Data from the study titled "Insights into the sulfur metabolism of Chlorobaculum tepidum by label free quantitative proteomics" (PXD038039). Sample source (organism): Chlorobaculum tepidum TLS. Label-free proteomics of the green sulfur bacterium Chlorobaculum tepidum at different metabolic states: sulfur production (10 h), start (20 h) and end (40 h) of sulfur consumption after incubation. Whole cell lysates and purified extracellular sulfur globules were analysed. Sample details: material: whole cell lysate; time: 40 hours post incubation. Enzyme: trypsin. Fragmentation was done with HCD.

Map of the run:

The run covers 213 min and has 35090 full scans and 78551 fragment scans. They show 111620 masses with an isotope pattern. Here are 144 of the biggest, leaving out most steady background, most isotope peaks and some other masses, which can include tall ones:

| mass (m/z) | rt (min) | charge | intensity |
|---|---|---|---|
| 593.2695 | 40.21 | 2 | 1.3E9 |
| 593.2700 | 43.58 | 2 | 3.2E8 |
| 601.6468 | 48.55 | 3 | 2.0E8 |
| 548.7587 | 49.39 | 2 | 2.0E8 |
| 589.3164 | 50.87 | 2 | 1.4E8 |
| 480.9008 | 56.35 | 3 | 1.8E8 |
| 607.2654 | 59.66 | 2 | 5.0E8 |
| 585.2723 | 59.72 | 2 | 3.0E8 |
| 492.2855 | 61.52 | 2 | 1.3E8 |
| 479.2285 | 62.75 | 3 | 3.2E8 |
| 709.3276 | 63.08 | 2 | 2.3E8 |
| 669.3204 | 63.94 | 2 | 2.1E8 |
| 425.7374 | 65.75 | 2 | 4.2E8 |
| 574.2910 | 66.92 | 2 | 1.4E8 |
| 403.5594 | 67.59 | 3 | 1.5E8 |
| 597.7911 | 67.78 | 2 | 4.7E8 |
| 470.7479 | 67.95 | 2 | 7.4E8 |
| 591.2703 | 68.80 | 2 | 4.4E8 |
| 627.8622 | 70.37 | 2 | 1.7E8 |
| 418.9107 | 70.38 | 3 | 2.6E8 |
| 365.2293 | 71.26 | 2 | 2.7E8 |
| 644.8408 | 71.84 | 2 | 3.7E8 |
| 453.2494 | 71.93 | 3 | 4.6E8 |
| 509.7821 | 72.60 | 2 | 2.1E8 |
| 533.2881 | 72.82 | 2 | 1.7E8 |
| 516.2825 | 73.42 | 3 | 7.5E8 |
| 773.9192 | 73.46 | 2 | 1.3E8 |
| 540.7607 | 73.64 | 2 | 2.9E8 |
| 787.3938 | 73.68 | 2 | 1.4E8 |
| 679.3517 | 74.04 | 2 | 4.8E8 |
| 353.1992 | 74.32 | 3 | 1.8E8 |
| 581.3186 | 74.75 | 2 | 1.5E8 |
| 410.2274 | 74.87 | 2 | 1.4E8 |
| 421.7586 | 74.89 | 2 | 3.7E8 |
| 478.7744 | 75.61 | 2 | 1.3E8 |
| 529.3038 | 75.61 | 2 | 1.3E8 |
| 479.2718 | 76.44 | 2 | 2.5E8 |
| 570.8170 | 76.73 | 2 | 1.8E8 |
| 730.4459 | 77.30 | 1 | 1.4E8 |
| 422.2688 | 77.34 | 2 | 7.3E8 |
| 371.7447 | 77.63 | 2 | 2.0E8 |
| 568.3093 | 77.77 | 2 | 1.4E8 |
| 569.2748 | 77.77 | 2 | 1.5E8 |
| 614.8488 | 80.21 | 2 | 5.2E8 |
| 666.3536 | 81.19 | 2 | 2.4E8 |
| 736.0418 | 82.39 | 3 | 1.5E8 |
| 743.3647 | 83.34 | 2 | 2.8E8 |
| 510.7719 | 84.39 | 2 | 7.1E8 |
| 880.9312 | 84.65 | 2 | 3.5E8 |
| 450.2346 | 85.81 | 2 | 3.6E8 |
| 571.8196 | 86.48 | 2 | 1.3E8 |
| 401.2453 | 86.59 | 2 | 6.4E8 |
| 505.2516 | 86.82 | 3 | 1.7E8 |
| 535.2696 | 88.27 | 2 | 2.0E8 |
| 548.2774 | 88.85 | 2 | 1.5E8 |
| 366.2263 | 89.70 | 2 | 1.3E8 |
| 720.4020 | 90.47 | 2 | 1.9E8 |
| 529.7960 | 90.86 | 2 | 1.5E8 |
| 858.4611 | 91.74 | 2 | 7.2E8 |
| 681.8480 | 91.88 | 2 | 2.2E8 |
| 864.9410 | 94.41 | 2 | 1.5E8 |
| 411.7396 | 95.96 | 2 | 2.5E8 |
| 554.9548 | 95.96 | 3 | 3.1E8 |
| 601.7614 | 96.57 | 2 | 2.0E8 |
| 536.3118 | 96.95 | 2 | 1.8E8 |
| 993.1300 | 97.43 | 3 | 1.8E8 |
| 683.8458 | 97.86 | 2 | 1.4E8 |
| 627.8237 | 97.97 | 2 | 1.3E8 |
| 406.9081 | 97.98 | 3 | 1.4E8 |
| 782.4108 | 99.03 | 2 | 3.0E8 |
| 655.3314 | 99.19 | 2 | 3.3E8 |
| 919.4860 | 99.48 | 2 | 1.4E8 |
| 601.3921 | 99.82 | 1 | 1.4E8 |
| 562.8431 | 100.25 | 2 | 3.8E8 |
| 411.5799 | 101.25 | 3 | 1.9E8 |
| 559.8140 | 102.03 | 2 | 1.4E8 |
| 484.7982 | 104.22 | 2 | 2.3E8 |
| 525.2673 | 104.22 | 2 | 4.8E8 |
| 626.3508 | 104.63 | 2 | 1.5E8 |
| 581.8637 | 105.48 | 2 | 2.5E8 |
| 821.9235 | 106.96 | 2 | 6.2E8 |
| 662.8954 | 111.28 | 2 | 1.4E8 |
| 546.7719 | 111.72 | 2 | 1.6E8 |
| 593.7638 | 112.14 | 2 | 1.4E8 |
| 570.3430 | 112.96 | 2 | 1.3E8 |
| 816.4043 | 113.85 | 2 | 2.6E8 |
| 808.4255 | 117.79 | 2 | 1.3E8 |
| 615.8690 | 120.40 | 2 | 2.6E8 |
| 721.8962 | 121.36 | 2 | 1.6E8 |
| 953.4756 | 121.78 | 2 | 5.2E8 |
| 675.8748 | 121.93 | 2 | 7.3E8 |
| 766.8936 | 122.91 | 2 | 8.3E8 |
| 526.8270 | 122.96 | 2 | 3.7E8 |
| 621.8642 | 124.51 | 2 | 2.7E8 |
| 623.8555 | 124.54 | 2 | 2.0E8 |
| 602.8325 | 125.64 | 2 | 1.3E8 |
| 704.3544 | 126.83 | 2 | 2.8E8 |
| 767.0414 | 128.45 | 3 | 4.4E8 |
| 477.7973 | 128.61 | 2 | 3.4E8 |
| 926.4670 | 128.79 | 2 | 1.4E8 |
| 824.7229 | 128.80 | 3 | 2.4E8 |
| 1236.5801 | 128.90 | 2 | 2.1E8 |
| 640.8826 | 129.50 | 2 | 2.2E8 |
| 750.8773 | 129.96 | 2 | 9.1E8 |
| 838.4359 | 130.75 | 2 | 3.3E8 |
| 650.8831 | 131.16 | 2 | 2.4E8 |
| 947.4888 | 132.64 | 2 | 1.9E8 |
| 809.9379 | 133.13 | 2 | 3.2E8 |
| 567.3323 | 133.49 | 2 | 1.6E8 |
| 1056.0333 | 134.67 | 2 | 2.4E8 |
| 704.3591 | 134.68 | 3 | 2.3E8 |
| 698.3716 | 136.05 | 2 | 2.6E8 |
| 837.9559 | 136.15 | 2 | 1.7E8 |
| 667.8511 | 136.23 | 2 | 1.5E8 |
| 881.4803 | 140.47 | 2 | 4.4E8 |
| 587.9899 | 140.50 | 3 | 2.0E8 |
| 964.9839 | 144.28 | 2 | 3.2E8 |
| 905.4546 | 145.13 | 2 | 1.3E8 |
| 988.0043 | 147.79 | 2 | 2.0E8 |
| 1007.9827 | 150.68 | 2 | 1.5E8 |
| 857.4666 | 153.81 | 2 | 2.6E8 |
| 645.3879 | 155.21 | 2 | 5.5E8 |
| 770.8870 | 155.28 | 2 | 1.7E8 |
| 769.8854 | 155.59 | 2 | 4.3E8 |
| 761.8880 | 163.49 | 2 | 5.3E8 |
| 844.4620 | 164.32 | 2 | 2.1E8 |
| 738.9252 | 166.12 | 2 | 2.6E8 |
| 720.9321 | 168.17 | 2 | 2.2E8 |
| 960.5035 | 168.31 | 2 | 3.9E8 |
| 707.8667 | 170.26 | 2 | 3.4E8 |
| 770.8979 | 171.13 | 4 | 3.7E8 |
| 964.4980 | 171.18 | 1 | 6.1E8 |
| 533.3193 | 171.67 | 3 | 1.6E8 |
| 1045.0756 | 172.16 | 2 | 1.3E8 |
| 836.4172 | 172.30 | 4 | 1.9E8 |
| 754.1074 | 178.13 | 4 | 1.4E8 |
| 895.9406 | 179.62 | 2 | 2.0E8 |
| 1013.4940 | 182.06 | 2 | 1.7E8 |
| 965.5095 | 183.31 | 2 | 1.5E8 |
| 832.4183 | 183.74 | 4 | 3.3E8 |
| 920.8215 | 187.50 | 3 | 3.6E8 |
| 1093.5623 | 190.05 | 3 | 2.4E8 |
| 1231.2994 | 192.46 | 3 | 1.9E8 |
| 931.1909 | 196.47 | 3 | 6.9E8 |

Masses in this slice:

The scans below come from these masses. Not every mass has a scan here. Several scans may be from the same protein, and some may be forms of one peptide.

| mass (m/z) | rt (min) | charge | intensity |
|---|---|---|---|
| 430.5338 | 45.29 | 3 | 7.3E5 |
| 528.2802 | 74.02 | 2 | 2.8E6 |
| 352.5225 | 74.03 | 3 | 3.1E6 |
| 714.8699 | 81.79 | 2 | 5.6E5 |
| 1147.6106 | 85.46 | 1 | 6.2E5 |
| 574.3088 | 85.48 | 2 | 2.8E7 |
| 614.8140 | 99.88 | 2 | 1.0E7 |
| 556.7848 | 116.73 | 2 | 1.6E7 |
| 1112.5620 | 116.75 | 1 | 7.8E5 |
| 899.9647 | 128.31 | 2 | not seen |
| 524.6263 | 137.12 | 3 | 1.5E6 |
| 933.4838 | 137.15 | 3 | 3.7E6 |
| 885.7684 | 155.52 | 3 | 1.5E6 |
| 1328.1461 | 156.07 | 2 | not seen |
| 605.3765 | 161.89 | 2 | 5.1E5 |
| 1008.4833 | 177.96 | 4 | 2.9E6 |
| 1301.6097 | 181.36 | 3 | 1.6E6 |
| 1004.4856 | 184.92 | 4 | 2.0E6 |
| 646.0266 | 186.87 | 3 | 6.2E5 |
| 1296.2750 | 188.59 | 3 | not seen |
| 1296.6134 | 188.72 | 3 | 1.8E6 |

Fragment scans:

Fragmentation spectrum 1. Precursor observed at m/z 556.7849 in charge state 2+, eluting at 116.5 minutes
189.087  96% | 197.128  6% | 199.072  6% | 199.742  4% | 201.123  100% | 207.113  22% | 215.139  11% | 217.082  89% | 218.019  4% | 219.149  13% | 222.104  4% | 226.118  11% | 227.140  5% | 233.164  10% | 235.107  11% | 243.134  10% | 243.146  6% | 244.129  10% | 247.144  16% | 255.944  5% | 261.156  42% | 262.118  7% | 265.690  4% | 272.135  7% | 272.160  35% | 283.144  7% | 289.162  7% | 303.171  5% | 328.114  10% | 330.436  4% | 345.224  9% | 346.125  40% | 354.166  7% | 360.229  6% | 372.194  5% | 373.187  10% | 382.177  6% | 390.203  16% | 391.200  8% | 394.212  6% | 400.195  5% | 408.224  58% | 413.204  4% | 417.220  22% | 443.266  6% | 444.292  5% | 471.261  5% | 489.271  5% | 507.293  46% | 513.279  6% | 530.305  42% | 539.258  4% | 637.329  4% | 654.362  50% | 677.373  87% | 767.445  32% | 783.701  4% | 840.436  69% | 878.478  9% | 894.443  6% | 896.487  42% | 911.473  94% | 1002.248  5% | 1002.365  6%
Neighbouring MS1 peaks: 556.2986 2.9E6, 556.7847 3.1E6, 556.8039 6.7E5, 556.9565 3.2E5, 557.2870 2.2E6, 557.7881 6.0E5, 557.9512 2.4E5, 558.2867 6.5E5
Annotation: a2 at 189.087 | b2-H2O at 199.072 | EL-CO internal at 215.139 | b2 at 217.082 | FV-CO internal at 219.149 | EL internal at 243.134 | y2-H2O at 243.146 | y2-NH3 at 244.129 | FV internal at 247.144 | y2 at 261.156 | FN internal at 262.118 | b3-H2O at 328.114 | b3 at 346.125 | LFV internal at 360.229 | ELF-H2O internal at 372.194 | ELF internal at 390.203 | y3-NH3 at 391.200 | FVF internal at 394.212 | y3 at 408.224 | ELFV internal at 489.271 | y4 at 507.293 | y5-NH3 at 637.329 | y5 at 654.362 | y6 at 767.445 | y7-H2O at 878.478 | y7 at 896.487
Rank 1: SEELFVFNK
Estimated probability: 0.99
Likely interfering peptide: SLAYFLQNR/2 at m/z 556.30, with b2 at 201.123 | b3 at 272.160 | y2 at 289.162 | y3 at 417.220 | y4 at 530.305 | y5 at 677.373 | y6 at 840.436 | y7 at 911.473

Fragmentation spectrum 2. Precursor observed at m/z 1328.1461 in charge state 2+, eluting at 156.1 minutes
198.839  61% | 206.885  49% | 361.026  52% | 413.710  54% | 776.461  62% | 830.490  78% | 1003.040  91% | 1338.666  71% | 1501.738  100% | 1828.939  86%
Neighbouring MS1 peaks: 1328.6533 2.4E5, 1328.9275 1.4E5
Annotation: y7 at 830.490 | y11 at 1338.666 | y12 at 1501.738 | y15 at 1828.939
Rank 1: ELNNENIDVIYYTDEPQVFIAR
Estimated probability: 0.60
Also possible: something else 0.40

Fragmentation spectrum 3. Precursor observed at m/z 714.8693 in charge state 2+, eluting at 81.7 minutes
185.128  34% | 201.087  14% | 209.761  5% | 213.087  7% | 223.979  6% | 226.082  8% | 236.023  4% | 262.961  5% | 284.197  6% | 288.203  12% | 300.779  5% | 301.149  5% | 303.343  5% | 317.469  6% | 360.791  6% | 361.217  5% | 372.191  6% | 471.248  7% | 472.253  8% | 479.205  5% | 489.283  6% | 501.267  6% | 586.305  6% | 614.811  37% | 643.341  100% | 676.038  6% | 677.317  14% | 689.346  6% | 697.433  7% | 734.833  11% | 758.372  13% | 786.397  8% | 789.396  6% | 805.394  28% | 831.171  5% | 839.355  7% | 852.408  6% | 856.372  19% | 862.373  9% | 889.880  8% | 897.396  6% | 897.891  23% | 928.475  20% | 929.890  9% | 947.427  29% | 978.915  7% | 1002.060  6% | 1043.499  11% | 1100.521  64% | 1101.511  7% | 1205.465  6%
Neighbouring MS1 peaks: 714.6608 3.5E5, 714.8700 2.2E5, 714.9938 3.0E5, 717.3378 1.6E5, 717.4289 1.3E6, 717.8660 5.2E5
Annotation: DP internal at 213.087 | y2 at 288.203 | KGD internal at 301.149 | b5 at 501.267 | y11²⁺ at 614.811 | y5 at 643.341 | y6 at 758.372 | b8 at 786.397 | y8 at 928.475 | y9 at 1043.499 | y10 at 1100.521
Rank 1: SLKGDGIDPEEIR
Estimated probability: 0.99

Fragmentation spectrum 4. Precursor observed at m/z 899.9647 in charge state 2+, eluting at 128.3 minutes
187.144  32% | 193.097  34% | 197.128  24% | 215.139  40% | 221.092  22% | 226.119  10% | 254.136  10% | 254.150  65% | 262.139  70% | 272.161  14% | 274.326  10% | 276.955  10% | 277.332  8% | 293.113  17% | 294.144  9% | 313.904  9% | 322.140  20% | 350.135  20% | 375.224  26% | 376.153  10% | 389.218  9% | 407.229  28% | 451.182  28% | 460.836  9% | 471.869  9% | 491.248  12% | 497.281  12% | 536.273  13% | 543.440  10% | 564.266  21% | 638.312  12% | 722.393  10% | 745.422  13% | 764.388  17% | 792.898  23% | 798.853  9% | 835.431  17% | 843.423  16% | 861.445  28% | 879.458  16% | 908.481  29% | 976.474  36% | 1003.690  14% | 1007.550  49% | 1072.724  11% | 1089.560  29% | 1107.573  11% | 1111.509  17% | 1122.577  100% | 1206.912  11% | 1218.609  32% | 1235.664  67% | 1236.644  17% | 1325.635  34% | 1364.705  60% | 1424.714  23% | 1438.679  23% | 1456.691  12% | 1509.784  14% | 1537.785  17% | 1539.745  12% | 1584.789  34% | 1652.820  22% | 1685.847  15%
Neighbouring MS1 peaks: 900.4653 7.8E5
Annotation: a2 at 187.144 | GY-CO internal at 193.097 | b2-H2O at 197.128 | b2 at 215.139 | GY internal at 221.092 | b3-H2O at 254.150 | y2 at 262.139 | b3 at 272.161 | YE internal at 293.113 | TGY internal at 322.140 | GYE internal at 350.135 | y3 at 375.224 | TGYE internal at 451.182 | IDVY internal at 491.248 | a5 at 536.273 | b5 at 564.266 | y6 at 745.422 | y12²⁺ at 764.388 | y13²⁺ at 792.898 | y14²⁺ at 843.423 | y7 at 908.481 | y8 at 1007.550 | y9 at 1122.577 | y10 at 1235.664 | b11 at 1325.635 | y11 at 1364.705 | b12 at 1424.714 | a13 at 1509.784 | b13 at 1537.785 | y13 at 1584.789 | b14 at 1652.820 | y14 at 1685.847
Rank 1: LTGYEIDVYRDVIDK
Estimated probability: 0.99

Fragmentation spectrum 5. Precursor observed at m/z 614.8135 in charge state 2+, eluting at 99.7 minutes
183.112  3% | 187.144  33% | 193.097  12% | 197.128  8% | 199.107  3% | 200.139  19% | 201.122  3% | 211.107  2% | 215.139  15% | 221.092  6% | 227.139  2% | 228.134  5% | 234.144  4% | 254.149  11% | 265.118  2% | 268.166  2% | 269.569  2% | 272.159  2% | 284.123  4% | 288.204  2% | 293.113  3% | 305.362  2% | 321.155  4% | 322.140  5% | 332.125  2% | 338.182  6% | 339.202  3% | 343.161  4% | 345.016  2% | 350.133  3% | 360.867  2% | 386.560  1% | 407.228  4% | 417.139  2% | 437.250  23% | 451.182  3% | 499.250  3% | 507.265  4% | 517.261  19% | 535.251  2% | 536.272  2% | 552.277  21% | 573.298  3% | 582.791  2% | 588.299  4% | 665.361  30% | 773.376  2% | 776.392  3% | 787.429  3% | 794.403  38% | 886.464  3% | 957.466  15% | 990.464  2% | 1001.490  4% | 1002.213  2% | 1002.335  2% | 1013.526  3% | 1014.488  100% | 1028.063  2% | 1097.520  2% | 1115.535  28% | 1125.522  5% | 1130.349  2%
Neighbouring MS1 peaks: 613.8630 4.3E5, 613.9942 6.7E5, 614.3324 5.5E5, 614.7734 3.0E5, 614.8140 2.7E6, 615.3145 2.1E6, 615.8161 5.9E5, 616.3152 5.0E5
Compared with scan 4, this peptide measures about 570.30 Da lighter. Shared peaks include scan 4's b2 and b3. Shifted by that mass: that scan's y7 to 338.182 (y2 here), y8 to 437.250 (y3 here), y9 to 552.277 (y4 here), y10 to 665.361 (y5 here), y11 to 794.403 (y6 here).
Annotation: a2 at 187.144 | GY-CO internal at 193.097 | b2-H2O at 197.128 | b2 at 215.139 | GY internal at 221.092 | b3-H2O at 254.149 | YE-CO internal at 265.118 | b3 at 272.159 | YE internal at 293.113 | y2-NH3 at 321.155 | TGY internal at 322.140 | GYE-H2O internal at 332.125 | y2 at 338.182 | GYE internal at 350.133 | y3 at 437.250 | TGYE internal at 451.182 | y4-NH3 at 535.251 | y4 at 552.277 | y5 at 665.361 | y6-H2O at 776.392 | y6 at 794.403 | y7 at 957.466 | y8 at 1014.488 | y9-H2O at 1097.520 | y9 at 1115.535
Rank 1: LTGYEIDVYR
Estimated probability: 0.99

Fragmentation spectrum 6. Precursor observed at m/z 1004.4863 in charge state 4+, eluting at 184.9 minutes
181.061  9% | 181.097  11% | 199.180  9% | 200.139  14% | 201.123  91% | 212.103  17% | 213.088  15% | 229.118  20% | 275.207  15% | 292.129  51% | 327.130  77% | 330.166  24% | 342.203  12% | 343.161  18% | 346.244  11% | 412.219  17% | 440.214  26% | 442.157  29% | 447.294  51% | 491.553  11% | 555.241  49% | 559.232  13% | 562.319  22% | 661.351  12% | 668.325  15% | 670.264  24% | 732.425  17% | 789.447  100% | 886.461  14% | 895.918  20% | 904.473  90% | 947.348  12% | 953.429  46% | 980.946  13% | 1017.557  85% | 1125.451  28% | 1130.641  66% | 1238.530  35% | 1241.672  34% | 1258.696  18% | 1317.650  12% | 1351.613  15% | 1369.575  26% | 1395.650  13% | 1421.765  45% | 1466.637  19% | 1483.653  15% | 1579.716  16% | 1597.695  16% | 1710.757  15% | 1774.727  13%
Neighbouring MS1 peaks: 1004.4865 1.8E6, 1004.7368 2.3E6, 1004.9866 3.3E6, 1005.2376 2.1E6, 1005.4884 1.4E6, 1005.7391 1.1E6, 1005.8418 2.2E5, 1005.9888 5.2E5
Annotation: AK internal at 200.139 | b2 at 201.123 | PN internal at 212.103 | DP internal at 213.088 | DI internal at 229.118 | y2 at 275.207 | YQ internal at 292.129 | DPN internal at 327.130 | b3 at 330.166 | IDI internal at 342.203 | NDI internal at 343.161 | y3 at 346.244 | PNDI internal at 440.214 | DPND internal at 442.157 | y4 at 447.294 | PNDID internal at 555.241 | y5 at 562.319 | PNDIDI internal at 668.325 | y7 at 732.425 | y8 at 789.447 | y9-H2O at 886.461 | y9 at 904.473 | y10 at 1017.557 | y11 at 1130.641 | y12-NH3 at 1241.672 | y12 at 1258.696 | y13 at 1421.765
Rank 1: SLEDPNDIDIIEFREEFGDDMIYQLLDGGLDTAKK
Estimated probability: 0.90

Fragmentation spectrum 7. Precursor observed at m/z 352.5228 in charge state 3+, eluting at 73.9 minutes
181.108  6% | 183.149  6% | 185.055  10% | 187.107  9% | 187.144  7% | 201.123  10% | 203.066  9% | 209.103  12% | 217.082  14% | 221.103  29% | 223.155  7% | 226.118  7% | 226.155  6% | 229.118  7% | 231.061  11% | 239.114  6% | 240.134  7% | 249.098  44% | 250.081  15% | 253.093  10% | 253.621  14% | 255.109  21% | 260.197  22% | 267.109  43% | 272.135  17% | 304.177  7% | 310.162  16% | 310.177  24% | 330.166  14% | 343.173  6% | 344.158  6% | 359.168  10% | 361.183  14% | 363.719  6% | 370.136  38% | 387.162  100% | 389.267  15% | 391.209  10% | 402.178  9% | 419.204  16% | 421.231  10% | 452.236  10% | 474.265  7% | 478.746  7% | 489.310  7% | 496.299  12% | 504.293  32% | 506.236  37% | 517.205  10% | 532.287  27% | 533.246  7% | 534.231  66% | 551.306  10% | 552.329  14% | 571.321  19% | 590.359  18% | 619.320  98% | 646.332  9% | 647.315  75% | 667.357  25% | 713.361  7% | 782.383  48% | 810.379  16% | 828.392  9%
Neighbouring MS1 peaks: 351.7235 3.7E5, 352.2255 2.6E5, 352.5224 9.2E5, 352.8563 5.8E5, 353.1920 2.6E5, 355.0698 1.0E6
Annotation: a2 at 187.107 | y2 at 310.177 | y5²⁺ at 363.719 | y6²⁺ at 421.231 | y7²⁺ at 478.746
Rank 1: VDDRFLYK
Estimated probability: 0.90

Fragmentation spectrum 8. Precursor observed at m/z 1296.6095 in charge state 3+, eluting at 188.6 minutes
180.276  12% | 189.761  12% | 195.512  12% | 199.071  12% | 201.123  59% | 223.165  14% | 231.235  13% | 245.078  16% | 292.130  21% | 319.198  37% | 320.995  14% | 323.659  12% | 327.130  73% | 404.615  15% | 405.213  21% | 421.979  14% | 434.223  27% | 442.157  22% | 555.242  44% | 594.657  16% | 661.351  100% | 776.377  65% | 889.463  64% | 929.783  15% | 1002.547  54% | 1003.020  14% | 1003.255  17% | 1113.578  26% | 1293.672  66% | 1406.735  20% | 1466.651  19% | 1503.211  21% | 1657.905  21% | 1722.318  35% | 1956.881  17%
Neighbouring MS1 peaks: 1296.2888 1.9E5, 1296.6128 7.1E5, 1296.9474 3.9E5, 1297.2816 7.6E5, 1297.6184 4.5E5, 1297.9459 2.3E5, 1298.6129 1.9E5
Annotation: b2 at 201.123 | ED internal at 245.078 | YQ internal at 292.130 | y3 at 319.198 | IYQ internal at 405.213 | y4 at 434.223 | y7 at 661.351 | y8 at 776.377 | y9 at 889.463 | y10 at 1002.547 | y11-NH3 at 1113.578 | y12 at 1293.672 | y13 at 1406.735 | y30²⁺ at 1722.318
Rank 1: SLEDPN[Deamidated]DIDIIEFREEFGDDMIYQLLDGGLDTAK
Estimated probability: 0.70
Also possible: SLEDPNDIDIIEFREEFGDDMIYQLLDGGLDTAK with an M+1 precursor 0.20
Either deamidation, or the instrument picked a heavier isotope.

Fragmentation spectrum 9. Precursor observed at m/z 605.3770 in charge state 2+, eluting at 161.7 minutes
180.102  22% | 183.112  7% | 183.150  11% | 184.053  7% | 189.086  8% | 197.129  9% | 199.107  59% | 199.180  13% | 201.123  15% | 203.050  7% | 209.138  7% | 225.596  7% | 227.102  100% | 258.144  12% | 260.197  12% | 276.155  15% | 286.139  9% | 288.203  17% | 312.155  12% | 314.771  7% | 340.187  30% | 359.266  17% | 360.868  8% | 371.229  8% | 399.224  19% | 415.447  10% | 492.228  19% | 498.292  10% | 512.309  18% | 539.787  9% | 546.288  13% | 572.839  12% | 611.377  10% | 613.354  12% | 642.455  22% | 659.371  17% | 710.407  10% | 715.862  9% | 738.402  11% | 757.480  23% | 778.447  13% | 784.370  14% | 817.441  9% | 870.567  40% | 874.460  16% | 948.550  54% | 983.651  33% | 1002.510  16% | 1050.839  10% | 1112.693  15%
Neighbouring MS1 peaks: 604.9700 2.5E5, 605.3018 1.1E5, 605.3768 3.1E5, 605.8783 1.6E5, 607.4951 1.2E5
Annotation: a2 at 199.107 | b2 at 227.102 | y2 at 260.197 | LDG internal at 286.139 | b3 at 340.187 | y3 at 359.266 | ILDG internal at 399.224 | y6 at 642.455 | a7 at 710.407 | b7 at 738.402 | y7 at 757.480 | y8 at 870.567 | y9 at 983.651 | y10 at 1112.693
Rank 1: PEILDGLIVIK
Estimated probability: 0.99

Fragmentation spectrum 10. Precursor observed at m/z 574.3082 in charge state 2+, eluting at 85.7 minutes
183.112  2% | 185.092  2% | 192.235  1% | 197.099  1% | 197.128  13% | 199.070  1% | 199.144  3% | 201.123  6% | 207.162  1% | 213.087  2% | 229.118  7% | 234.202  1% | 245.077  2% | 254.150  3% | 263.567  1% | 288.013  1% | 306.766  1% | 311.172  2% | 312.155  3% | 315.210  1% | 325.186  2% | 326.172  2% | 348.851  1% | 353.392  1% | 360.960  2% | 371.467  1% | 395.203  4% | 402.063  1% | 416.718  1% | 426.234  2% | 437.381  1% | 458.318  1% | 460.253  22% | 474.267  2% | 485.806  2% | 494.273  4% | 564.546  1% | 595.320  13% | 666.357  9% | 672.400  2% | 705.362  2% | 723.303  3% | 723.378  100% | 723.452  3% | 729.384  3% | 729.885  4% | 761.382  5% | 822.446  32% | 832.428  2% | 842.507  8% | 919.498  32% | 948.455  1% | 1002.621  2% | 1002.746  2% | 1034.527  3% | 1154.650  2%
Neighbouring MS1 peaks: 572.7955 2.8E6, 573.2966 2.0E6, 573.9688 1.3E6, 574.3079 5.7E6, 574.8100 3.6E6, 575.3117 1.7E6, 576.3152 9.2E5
Annotation: DP-CO internal at 185.092 | PV internal at 197.128 | a2 at 201.123 | DP internal at 213.087 | b2 at 229.118 | PVG internal at 254.150 | DPV internal at 312.155 | PVGA internal at 325.186 | b3 at 326.172 | y3 at 395.203 | PVGAT internal at 426.234 | y9²⁺ at 460.253 | y4 at 494.273 | y5 at 595.320 | y6 at 666.357 | y7-H2O at 705.362 | y7 at 723.378 | y8 at 822.446 | y9 at 919.498 | y10 at 1034.527
Rank 1: IDPVGATVGYR
Estimated probability: 0.99

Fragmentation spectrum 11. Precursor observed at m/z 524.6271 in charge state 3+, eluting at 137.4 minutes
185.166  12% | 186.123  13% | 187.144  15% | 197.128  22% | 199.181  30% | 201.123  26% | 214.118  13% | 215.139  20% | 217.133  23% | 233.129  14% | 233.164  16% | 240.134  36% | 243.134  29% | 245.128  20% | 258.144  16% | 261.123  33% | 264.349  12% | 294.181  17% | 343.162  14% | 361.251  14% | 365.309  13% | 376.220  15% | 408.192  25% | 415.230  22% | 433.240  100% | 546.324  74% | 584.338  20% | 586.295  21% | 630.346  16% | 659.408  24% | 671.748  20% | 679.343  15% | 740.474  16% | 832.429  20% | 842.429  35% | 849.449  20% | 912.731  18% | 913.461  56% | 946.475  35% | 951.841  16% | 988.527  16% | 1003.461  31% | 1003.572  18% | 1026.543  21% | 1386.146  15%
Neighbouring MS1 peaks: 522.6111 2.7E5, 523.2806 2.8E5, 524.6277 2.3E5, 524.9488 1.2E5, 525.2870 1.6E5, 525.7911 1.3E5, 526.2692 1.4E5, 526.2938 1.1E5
Annotation: a3 at 186.123 | b3 at 214.118 | IE-CO internal at 215.139 | IE internal at 243.134 | y2-NH3 at 258.144 | b4 at 343.162 | y3 at 376.220 | y4-H2O at 415.230 | y4 at 433.240 | y5 at 546.324 | b6 at 584.338 | y6 at 659.408 | b8 at 842.429 | b9 at 913.461 | y9 at 988.527 | b10 at 1026.543
Rank 1: GGVEKIEEALLGTQK
Estimated probability: 0.99

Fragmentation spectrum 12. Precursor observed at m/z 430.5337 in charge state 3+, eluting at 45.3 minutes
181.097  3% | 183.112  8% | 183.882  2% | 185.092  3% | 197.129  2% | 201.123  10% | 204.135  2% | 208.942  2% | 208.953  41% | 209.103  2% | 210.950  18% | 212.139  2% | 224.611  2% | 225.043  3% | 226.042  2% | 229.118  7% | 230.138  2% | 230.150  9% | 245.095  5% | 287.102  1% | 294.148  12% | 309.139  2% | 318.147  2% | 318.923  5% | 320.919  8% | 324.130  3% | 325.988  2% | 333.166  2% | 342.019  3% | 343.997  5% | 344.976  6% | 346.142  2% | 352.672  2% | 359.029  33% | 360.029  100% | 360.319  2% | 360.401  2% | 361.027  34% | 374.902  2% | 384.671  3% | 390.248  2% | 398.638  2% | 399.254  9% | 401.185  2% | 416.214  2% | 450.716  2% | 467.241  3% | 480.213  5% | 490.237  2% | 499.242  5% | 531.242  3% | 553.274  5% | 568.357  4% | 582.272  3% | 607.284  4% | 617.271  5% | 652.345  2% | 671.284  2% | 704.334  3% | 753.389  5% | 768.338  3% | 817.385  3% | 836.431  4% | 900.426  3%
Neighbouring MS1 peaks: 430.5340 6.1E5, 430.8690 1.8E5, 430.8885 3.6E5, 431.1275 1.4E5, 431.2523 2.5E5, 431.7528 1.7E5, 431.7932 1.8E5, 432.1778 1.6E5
Annotation: a2 at 201.123 | b2 at 229.118 | y2-CH4SO at 230.150 | y2 at 294.148 | y5²⁺ at 309.139 | y4-CH4SO at 416.214 | y4 at 480.213 | y9-CH4SO²⁺ at 499.242 | y9²⁺ at 531.242 | y5-CH4SO at 553.274 | y5 at 617.271 | y6-CH4SO at 652.345 | y7-CH4SO at 753.389 | y7 at 817.385 | y8-CH4SO at 900.426
Rank 1: IDPM[Oxidation]TVHADM[Oxidation]K
Estimated probability: 0.90

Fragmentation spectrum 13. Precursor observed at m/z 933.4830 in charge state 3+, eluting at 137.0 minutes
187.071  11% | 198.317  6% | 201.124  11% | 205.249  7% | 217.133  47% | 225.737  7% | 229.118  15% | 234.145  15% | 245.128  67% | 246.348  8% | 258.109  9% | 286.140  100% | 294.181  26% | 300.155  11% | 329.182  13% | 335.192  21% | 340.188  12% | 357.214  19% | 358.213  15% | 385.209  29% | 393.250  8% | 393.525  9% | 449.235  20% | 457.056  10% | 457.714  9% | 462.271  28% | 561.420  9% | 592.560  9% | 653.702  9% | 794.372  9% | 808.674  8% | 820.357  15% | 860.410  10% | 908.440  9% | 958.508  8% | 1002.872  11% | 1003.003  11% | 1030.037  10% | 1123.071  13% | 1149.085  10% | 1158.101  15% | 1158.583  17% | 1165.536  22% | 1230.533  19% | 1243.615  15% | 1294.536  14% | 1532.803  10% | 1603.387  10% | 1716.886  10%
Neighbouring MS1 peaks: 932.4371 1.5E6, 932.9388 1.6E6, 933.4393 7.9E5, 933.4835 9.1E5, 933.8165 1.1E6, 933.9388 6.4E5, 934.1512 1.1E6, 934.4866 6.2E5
Annotation: y2 at 234.145 | AGE internal at 258.109 | b3 at 286.140 | y3 at 335.192 | a4 at 357.214 | b4 at 385.209 | y4 at 449.235 | y7 at 860.410 | y20-H2O²⁺ at 1149.085
Rank 1: VGEVVAGEVYQVRPNEVIFTYNTSK
Estimated probability: 0.90

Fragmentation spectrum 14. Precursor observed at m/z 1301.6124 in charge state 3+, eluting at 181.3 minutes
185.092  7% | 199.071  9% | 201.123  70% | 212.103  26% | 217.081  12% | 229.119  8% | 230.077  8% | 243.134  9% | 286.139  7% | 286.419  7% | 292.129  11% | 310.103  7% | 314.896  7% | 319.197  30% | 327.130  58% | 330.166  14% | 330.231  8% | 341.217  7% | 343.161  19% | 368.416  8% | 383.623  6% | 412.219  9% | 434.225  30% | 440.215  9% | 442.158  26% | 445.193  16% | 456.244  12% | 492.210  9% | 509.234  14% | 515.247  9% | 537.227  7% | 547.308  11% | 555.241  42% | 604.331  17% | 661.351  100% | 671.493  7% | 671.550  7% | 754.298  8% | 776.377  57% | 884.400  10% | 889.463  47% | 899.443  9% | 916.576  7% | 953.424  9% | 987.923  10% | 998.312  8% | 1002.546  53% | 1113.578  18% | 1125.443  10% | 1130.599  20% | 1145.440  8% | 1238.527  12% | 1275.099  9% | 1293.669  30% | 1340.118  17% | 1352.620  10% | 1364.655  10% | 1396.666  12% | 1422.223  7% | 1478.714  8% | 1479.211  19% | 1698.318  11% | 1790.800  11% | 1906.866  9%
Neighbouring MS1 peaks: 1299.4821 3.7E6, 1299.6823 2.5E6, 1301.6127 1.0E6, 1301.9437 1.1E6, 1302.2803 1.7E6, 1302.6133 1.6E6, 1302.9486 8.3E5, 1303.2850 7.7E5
Annotation: DT-H2O internal at 199.071 | b2 at 201.123 | PN internal at 212.103 | DT internal at 217.081 | DI internal at 229.119 | ND internal at 230.077 | LE internal at 243.134 | LDG internal at 286.139 | YQ internal at 292.129 | y3 at 319.197 | DPN internal at 327.130 | b3 at 330.166 | NDI internal at 343.161 | y4 at 434.225 | PNDI internal at 440.215 | DPND internal at 442.158 | b4 at 445.193 | y5 at 547.308 | PNDID internal at 555.241 | y6 at 604.331 | y7 at 661.351 | y8 at 776.377 | b8 at 884.400 | y9 at 889.463 | y10 at 1002.546 | y11-NH3 at 1113.578 | y11 at 1130.599 | y22²⁺ at 1275.099 | y12 at 1293.669
Rank 1: SLEDPNDIDIIEFREEFGDDM[Oxidation]IYQLLDGGLDTAK
Estimated probability: 0.90

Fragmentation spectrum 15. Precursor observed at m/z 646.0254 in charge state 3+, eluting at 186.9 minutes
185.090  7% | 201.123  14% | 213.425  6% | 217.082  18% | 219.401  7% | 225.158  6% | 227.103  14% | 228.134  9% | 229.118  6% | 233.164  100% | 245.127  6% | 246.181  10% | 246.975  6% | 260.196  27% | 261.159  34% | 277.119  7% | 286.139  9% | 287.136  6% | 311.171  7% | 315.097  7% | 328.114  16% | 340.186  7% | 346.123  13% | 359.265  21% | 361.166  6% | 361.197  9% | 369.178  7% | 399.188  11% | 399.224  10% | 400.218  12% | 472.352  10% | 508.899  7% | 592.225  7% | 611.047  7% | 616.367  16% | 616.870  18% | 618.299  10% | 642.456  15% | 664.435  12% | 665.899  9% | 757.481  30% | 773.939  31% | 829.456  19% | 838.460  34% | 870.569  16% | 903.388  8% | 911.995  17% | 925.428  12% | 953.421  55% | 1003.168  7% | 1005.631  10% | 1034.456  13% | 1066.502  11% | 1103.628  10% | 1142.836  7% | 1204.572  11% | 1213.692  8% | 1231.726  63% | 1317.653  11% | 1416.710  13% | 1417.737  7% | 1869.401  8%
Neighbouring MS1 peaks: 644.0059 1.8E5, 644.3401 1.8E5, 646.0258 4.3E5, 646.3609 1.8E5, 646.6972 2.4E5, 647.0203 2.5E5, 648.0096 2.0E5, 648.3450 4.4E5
Relative to scan 9, the neutral mass is about 726.31 Da heavier. Recurring here: scan 9's y2, y3, y6, y7 and y8. Moved by the same mass: scan 9's b2 to 953.421 (b8 here), b3 to 1066.502 (b9 here).
Annotation: EV-CO internal at 201.123 | ES internal at 217.082 | EV internal at 229.118 | a2 at 233.164 | y2 at 260.196 | b2 at 261.159 | FE internal at 277.119 | LDG internal at 286.139 | ESE-H2O internal at 328.114 | ESE internal at 346.123 | y3 at 359.265 | ILDG internal at 399.224 | y4 at 472.352 | y11²⁺ at 616.367 | y11²⁺ M+1 at 616.870 | y6 at 642.456 | y12²⁺ at 665.899 | y7 at 757.481 | y14²⁺ at 773.939 | y15-H2O²⁺ at 829.456 | y15²⁺ at 838.460 | y8 at 870.569 | y16²⁺ at 911.995 | a8 at 925.428 | b8 at 953.421 | b9 at 1066.502 | y11 at 1231.726
Rank 1: LFESEVPEILDGLIVIK plus a sodium ion in place of a proton (+21.982 Da), site not determined
Estimated probability: 0.90

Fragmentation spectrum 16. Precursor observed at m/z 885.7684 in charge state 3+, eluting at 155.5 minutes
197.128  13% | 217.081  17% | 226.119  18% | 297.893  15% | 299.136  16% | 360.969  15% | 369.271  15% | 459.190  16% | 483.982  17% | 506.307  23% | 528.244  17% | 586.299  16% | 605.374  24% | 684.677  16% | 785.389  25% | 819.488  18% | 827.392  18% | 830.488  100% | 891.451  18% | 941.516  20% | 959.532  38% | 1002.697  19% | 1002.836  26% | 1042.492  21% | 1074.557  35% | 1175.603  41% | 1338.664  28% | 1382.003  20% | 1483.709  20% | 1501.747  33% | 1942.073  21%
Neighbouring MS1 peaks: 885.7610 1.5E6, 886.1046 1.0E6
Annotation: TD internal at 217.081 | PQ internal at 226.119 | y4 at 506.307 | y5 at 605.374 | b7 at 827.392 | y7 at 830.488 | y8-H2O at 941.516 | y8 at 959.532 | y9 at 1074.557 | y10 at 1175.603 | y11 at 1338.664 | y12-H2O at 1483.709
Rank 1: ELNNENIDVIYYTDEPQVFIAR
Estimated probability: 0.90

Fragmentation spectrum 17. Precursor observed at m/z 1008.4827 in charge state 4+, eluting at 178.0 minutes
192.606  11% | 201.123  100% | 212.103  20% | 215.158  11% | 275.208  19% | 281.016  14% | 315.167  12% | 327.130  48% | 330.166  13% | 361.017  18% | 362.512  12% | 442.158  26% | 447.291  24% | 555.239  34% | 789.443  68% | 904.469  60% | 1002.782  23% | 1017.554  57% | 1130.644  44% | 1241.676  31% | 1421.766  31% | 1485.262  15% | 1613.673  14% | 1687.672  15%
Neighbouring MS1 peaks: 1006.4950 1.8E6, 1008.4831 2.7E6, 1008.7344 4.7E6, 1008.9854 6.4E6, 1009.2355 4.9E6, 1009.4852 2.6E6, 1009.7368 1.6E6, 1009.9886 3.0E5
Relative to scan 6, the neutral mass is about 15.99 Da heavier. The peaks in common include scan 6's b3, y2, y4, y8, y9, y10, y11 and y13.
Annotation: b2 at 201.123 | PN internal at 212.103 | y2 at 275.208 | DPN internal at 327.130 | b3 at 330.166 | DPND internal at 442.158 | y4 at 447.291 | PNDID internal at 555.239 | y8 at 789.443 | y9 at 904.469 | y10 at 1017.554 | y11 at 1130.644 | y12-NH3 at 1241.676 | y13 at 1421.766
Rank 1: SLEDPNDIDIIEFREEFGDDM[Oxidation]IYQLLDGGLDTAKK
Estimated probability: 0.90

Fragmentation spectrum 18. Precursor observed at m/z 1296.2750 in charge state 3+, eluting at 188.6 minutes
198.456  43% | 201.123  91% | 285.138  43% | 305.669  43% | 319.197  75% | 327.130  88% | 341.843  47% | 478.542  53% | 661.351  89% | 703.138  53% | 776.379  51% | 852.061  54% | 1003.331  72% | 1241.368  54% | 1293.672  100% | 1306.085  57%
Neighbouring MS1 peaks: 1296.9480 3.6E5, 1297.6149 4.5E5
Against scan 14, the neutral mass is about 16.01 Da lighter. Recurring here: scan 14's b2, y3, y7, y8 and y12.
Annotation: b2 at 201.123 | y3 at 319.197 | DPN internal at 327.130 | y7 at 661.351 | y8 at 776.379 | y12 at 1293.672
Rank 1: SLEDPNDIDIIEFREEFGDDMIYQLLDGGLDTAK
Estimated probability: 0.60
Also possible: something else 0.40

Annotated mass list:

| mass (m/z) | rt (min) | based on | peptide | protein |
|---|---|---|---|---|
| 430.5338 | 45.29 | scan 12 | IDPM[Oxidation]TVHADM[Oxidation]K | nusA |
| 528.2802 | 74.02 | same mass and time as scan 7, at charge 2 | VDDRFLYK | nusA |
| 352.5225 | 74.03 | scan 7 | VDDRFLYK | nusA |
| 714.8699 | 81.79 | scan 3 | SLKGDGIDPEEIR | nusA |
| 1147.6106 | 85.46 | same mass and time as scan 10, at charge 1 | IDPVGATVGYR | nusA |
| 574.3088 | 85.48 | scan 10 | IDPVGATVGYR | nusA |
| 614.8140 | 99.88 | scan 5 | LTGYEIDVYR | nusA |
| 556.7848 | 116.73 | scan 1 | SEELFVFNK | nusA |
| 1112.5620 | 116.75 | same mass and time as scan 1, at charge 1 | SEELFVFNK | nusA |
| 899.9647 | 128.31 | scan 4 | LTGYEIDVYRDVIDK | nusA |
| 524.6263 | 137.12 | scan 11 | GGVEKIEEALLGTQK | nusA |
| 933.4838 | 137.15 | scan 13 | VGEVVAGEVYQVRPNEVIFTYNTSK | nusA |
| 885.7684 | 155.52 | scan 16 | ELNNENIDVIYYTDEPQVFIAR | nusA |
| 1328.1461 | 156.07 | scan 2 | ELNNENIDVIYYTDEPQVFIAR (uncertain) | nusA, if the peptide is right |
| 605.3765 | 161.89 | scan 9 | PEILDGLIVIK | nusA |
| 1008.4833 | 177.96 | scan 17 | SLEDPNDIDIIEFREEFGDDM[Oxidation]IYQLLDGGLDTAKK | nusA |
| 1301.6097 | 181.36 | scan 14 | SLEDPNDIDIIEFREEFGDDM[Oxidation]IYQLLDGGLDTAK | nusA |
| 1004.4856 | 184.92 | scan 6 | SLEDPNDIDIIEFREEFGDDMIYQLLDGGLDTAKK | nusA |
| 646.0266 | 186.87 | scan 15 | LFESEVPEILDGLIVIK and a sodium ion in place of a proton (+21.982 Da), position not fixed by the fragments | nusA |
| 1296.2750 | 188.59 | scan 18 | SLEDPNDIDIIEFREEFGDDMIYQLLDGGLDTAK (uncertain) | nusA, if the peptide is right |
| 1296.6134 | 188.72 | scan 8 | SLEDPN[Deamidated]DIDIIEFREEFGDDMIYQLLDGGLDTAK (uncertain) | nusA |

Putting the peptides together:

- Scans 1, 3, 4, 5, 6, 7, 8, 9, 10, 11, 12, 13, 14, 15, 16 and 17: 14 peptides of Transcription termination/antitermination protein NusA (nusA, Q8KFT2). These scans cover residues 157-181, 244-268, 289-299, 309-330, 337-347, 377-426, 430-453 and 504-516 of its 521 residues. Scans 2 and 18 may belong here too.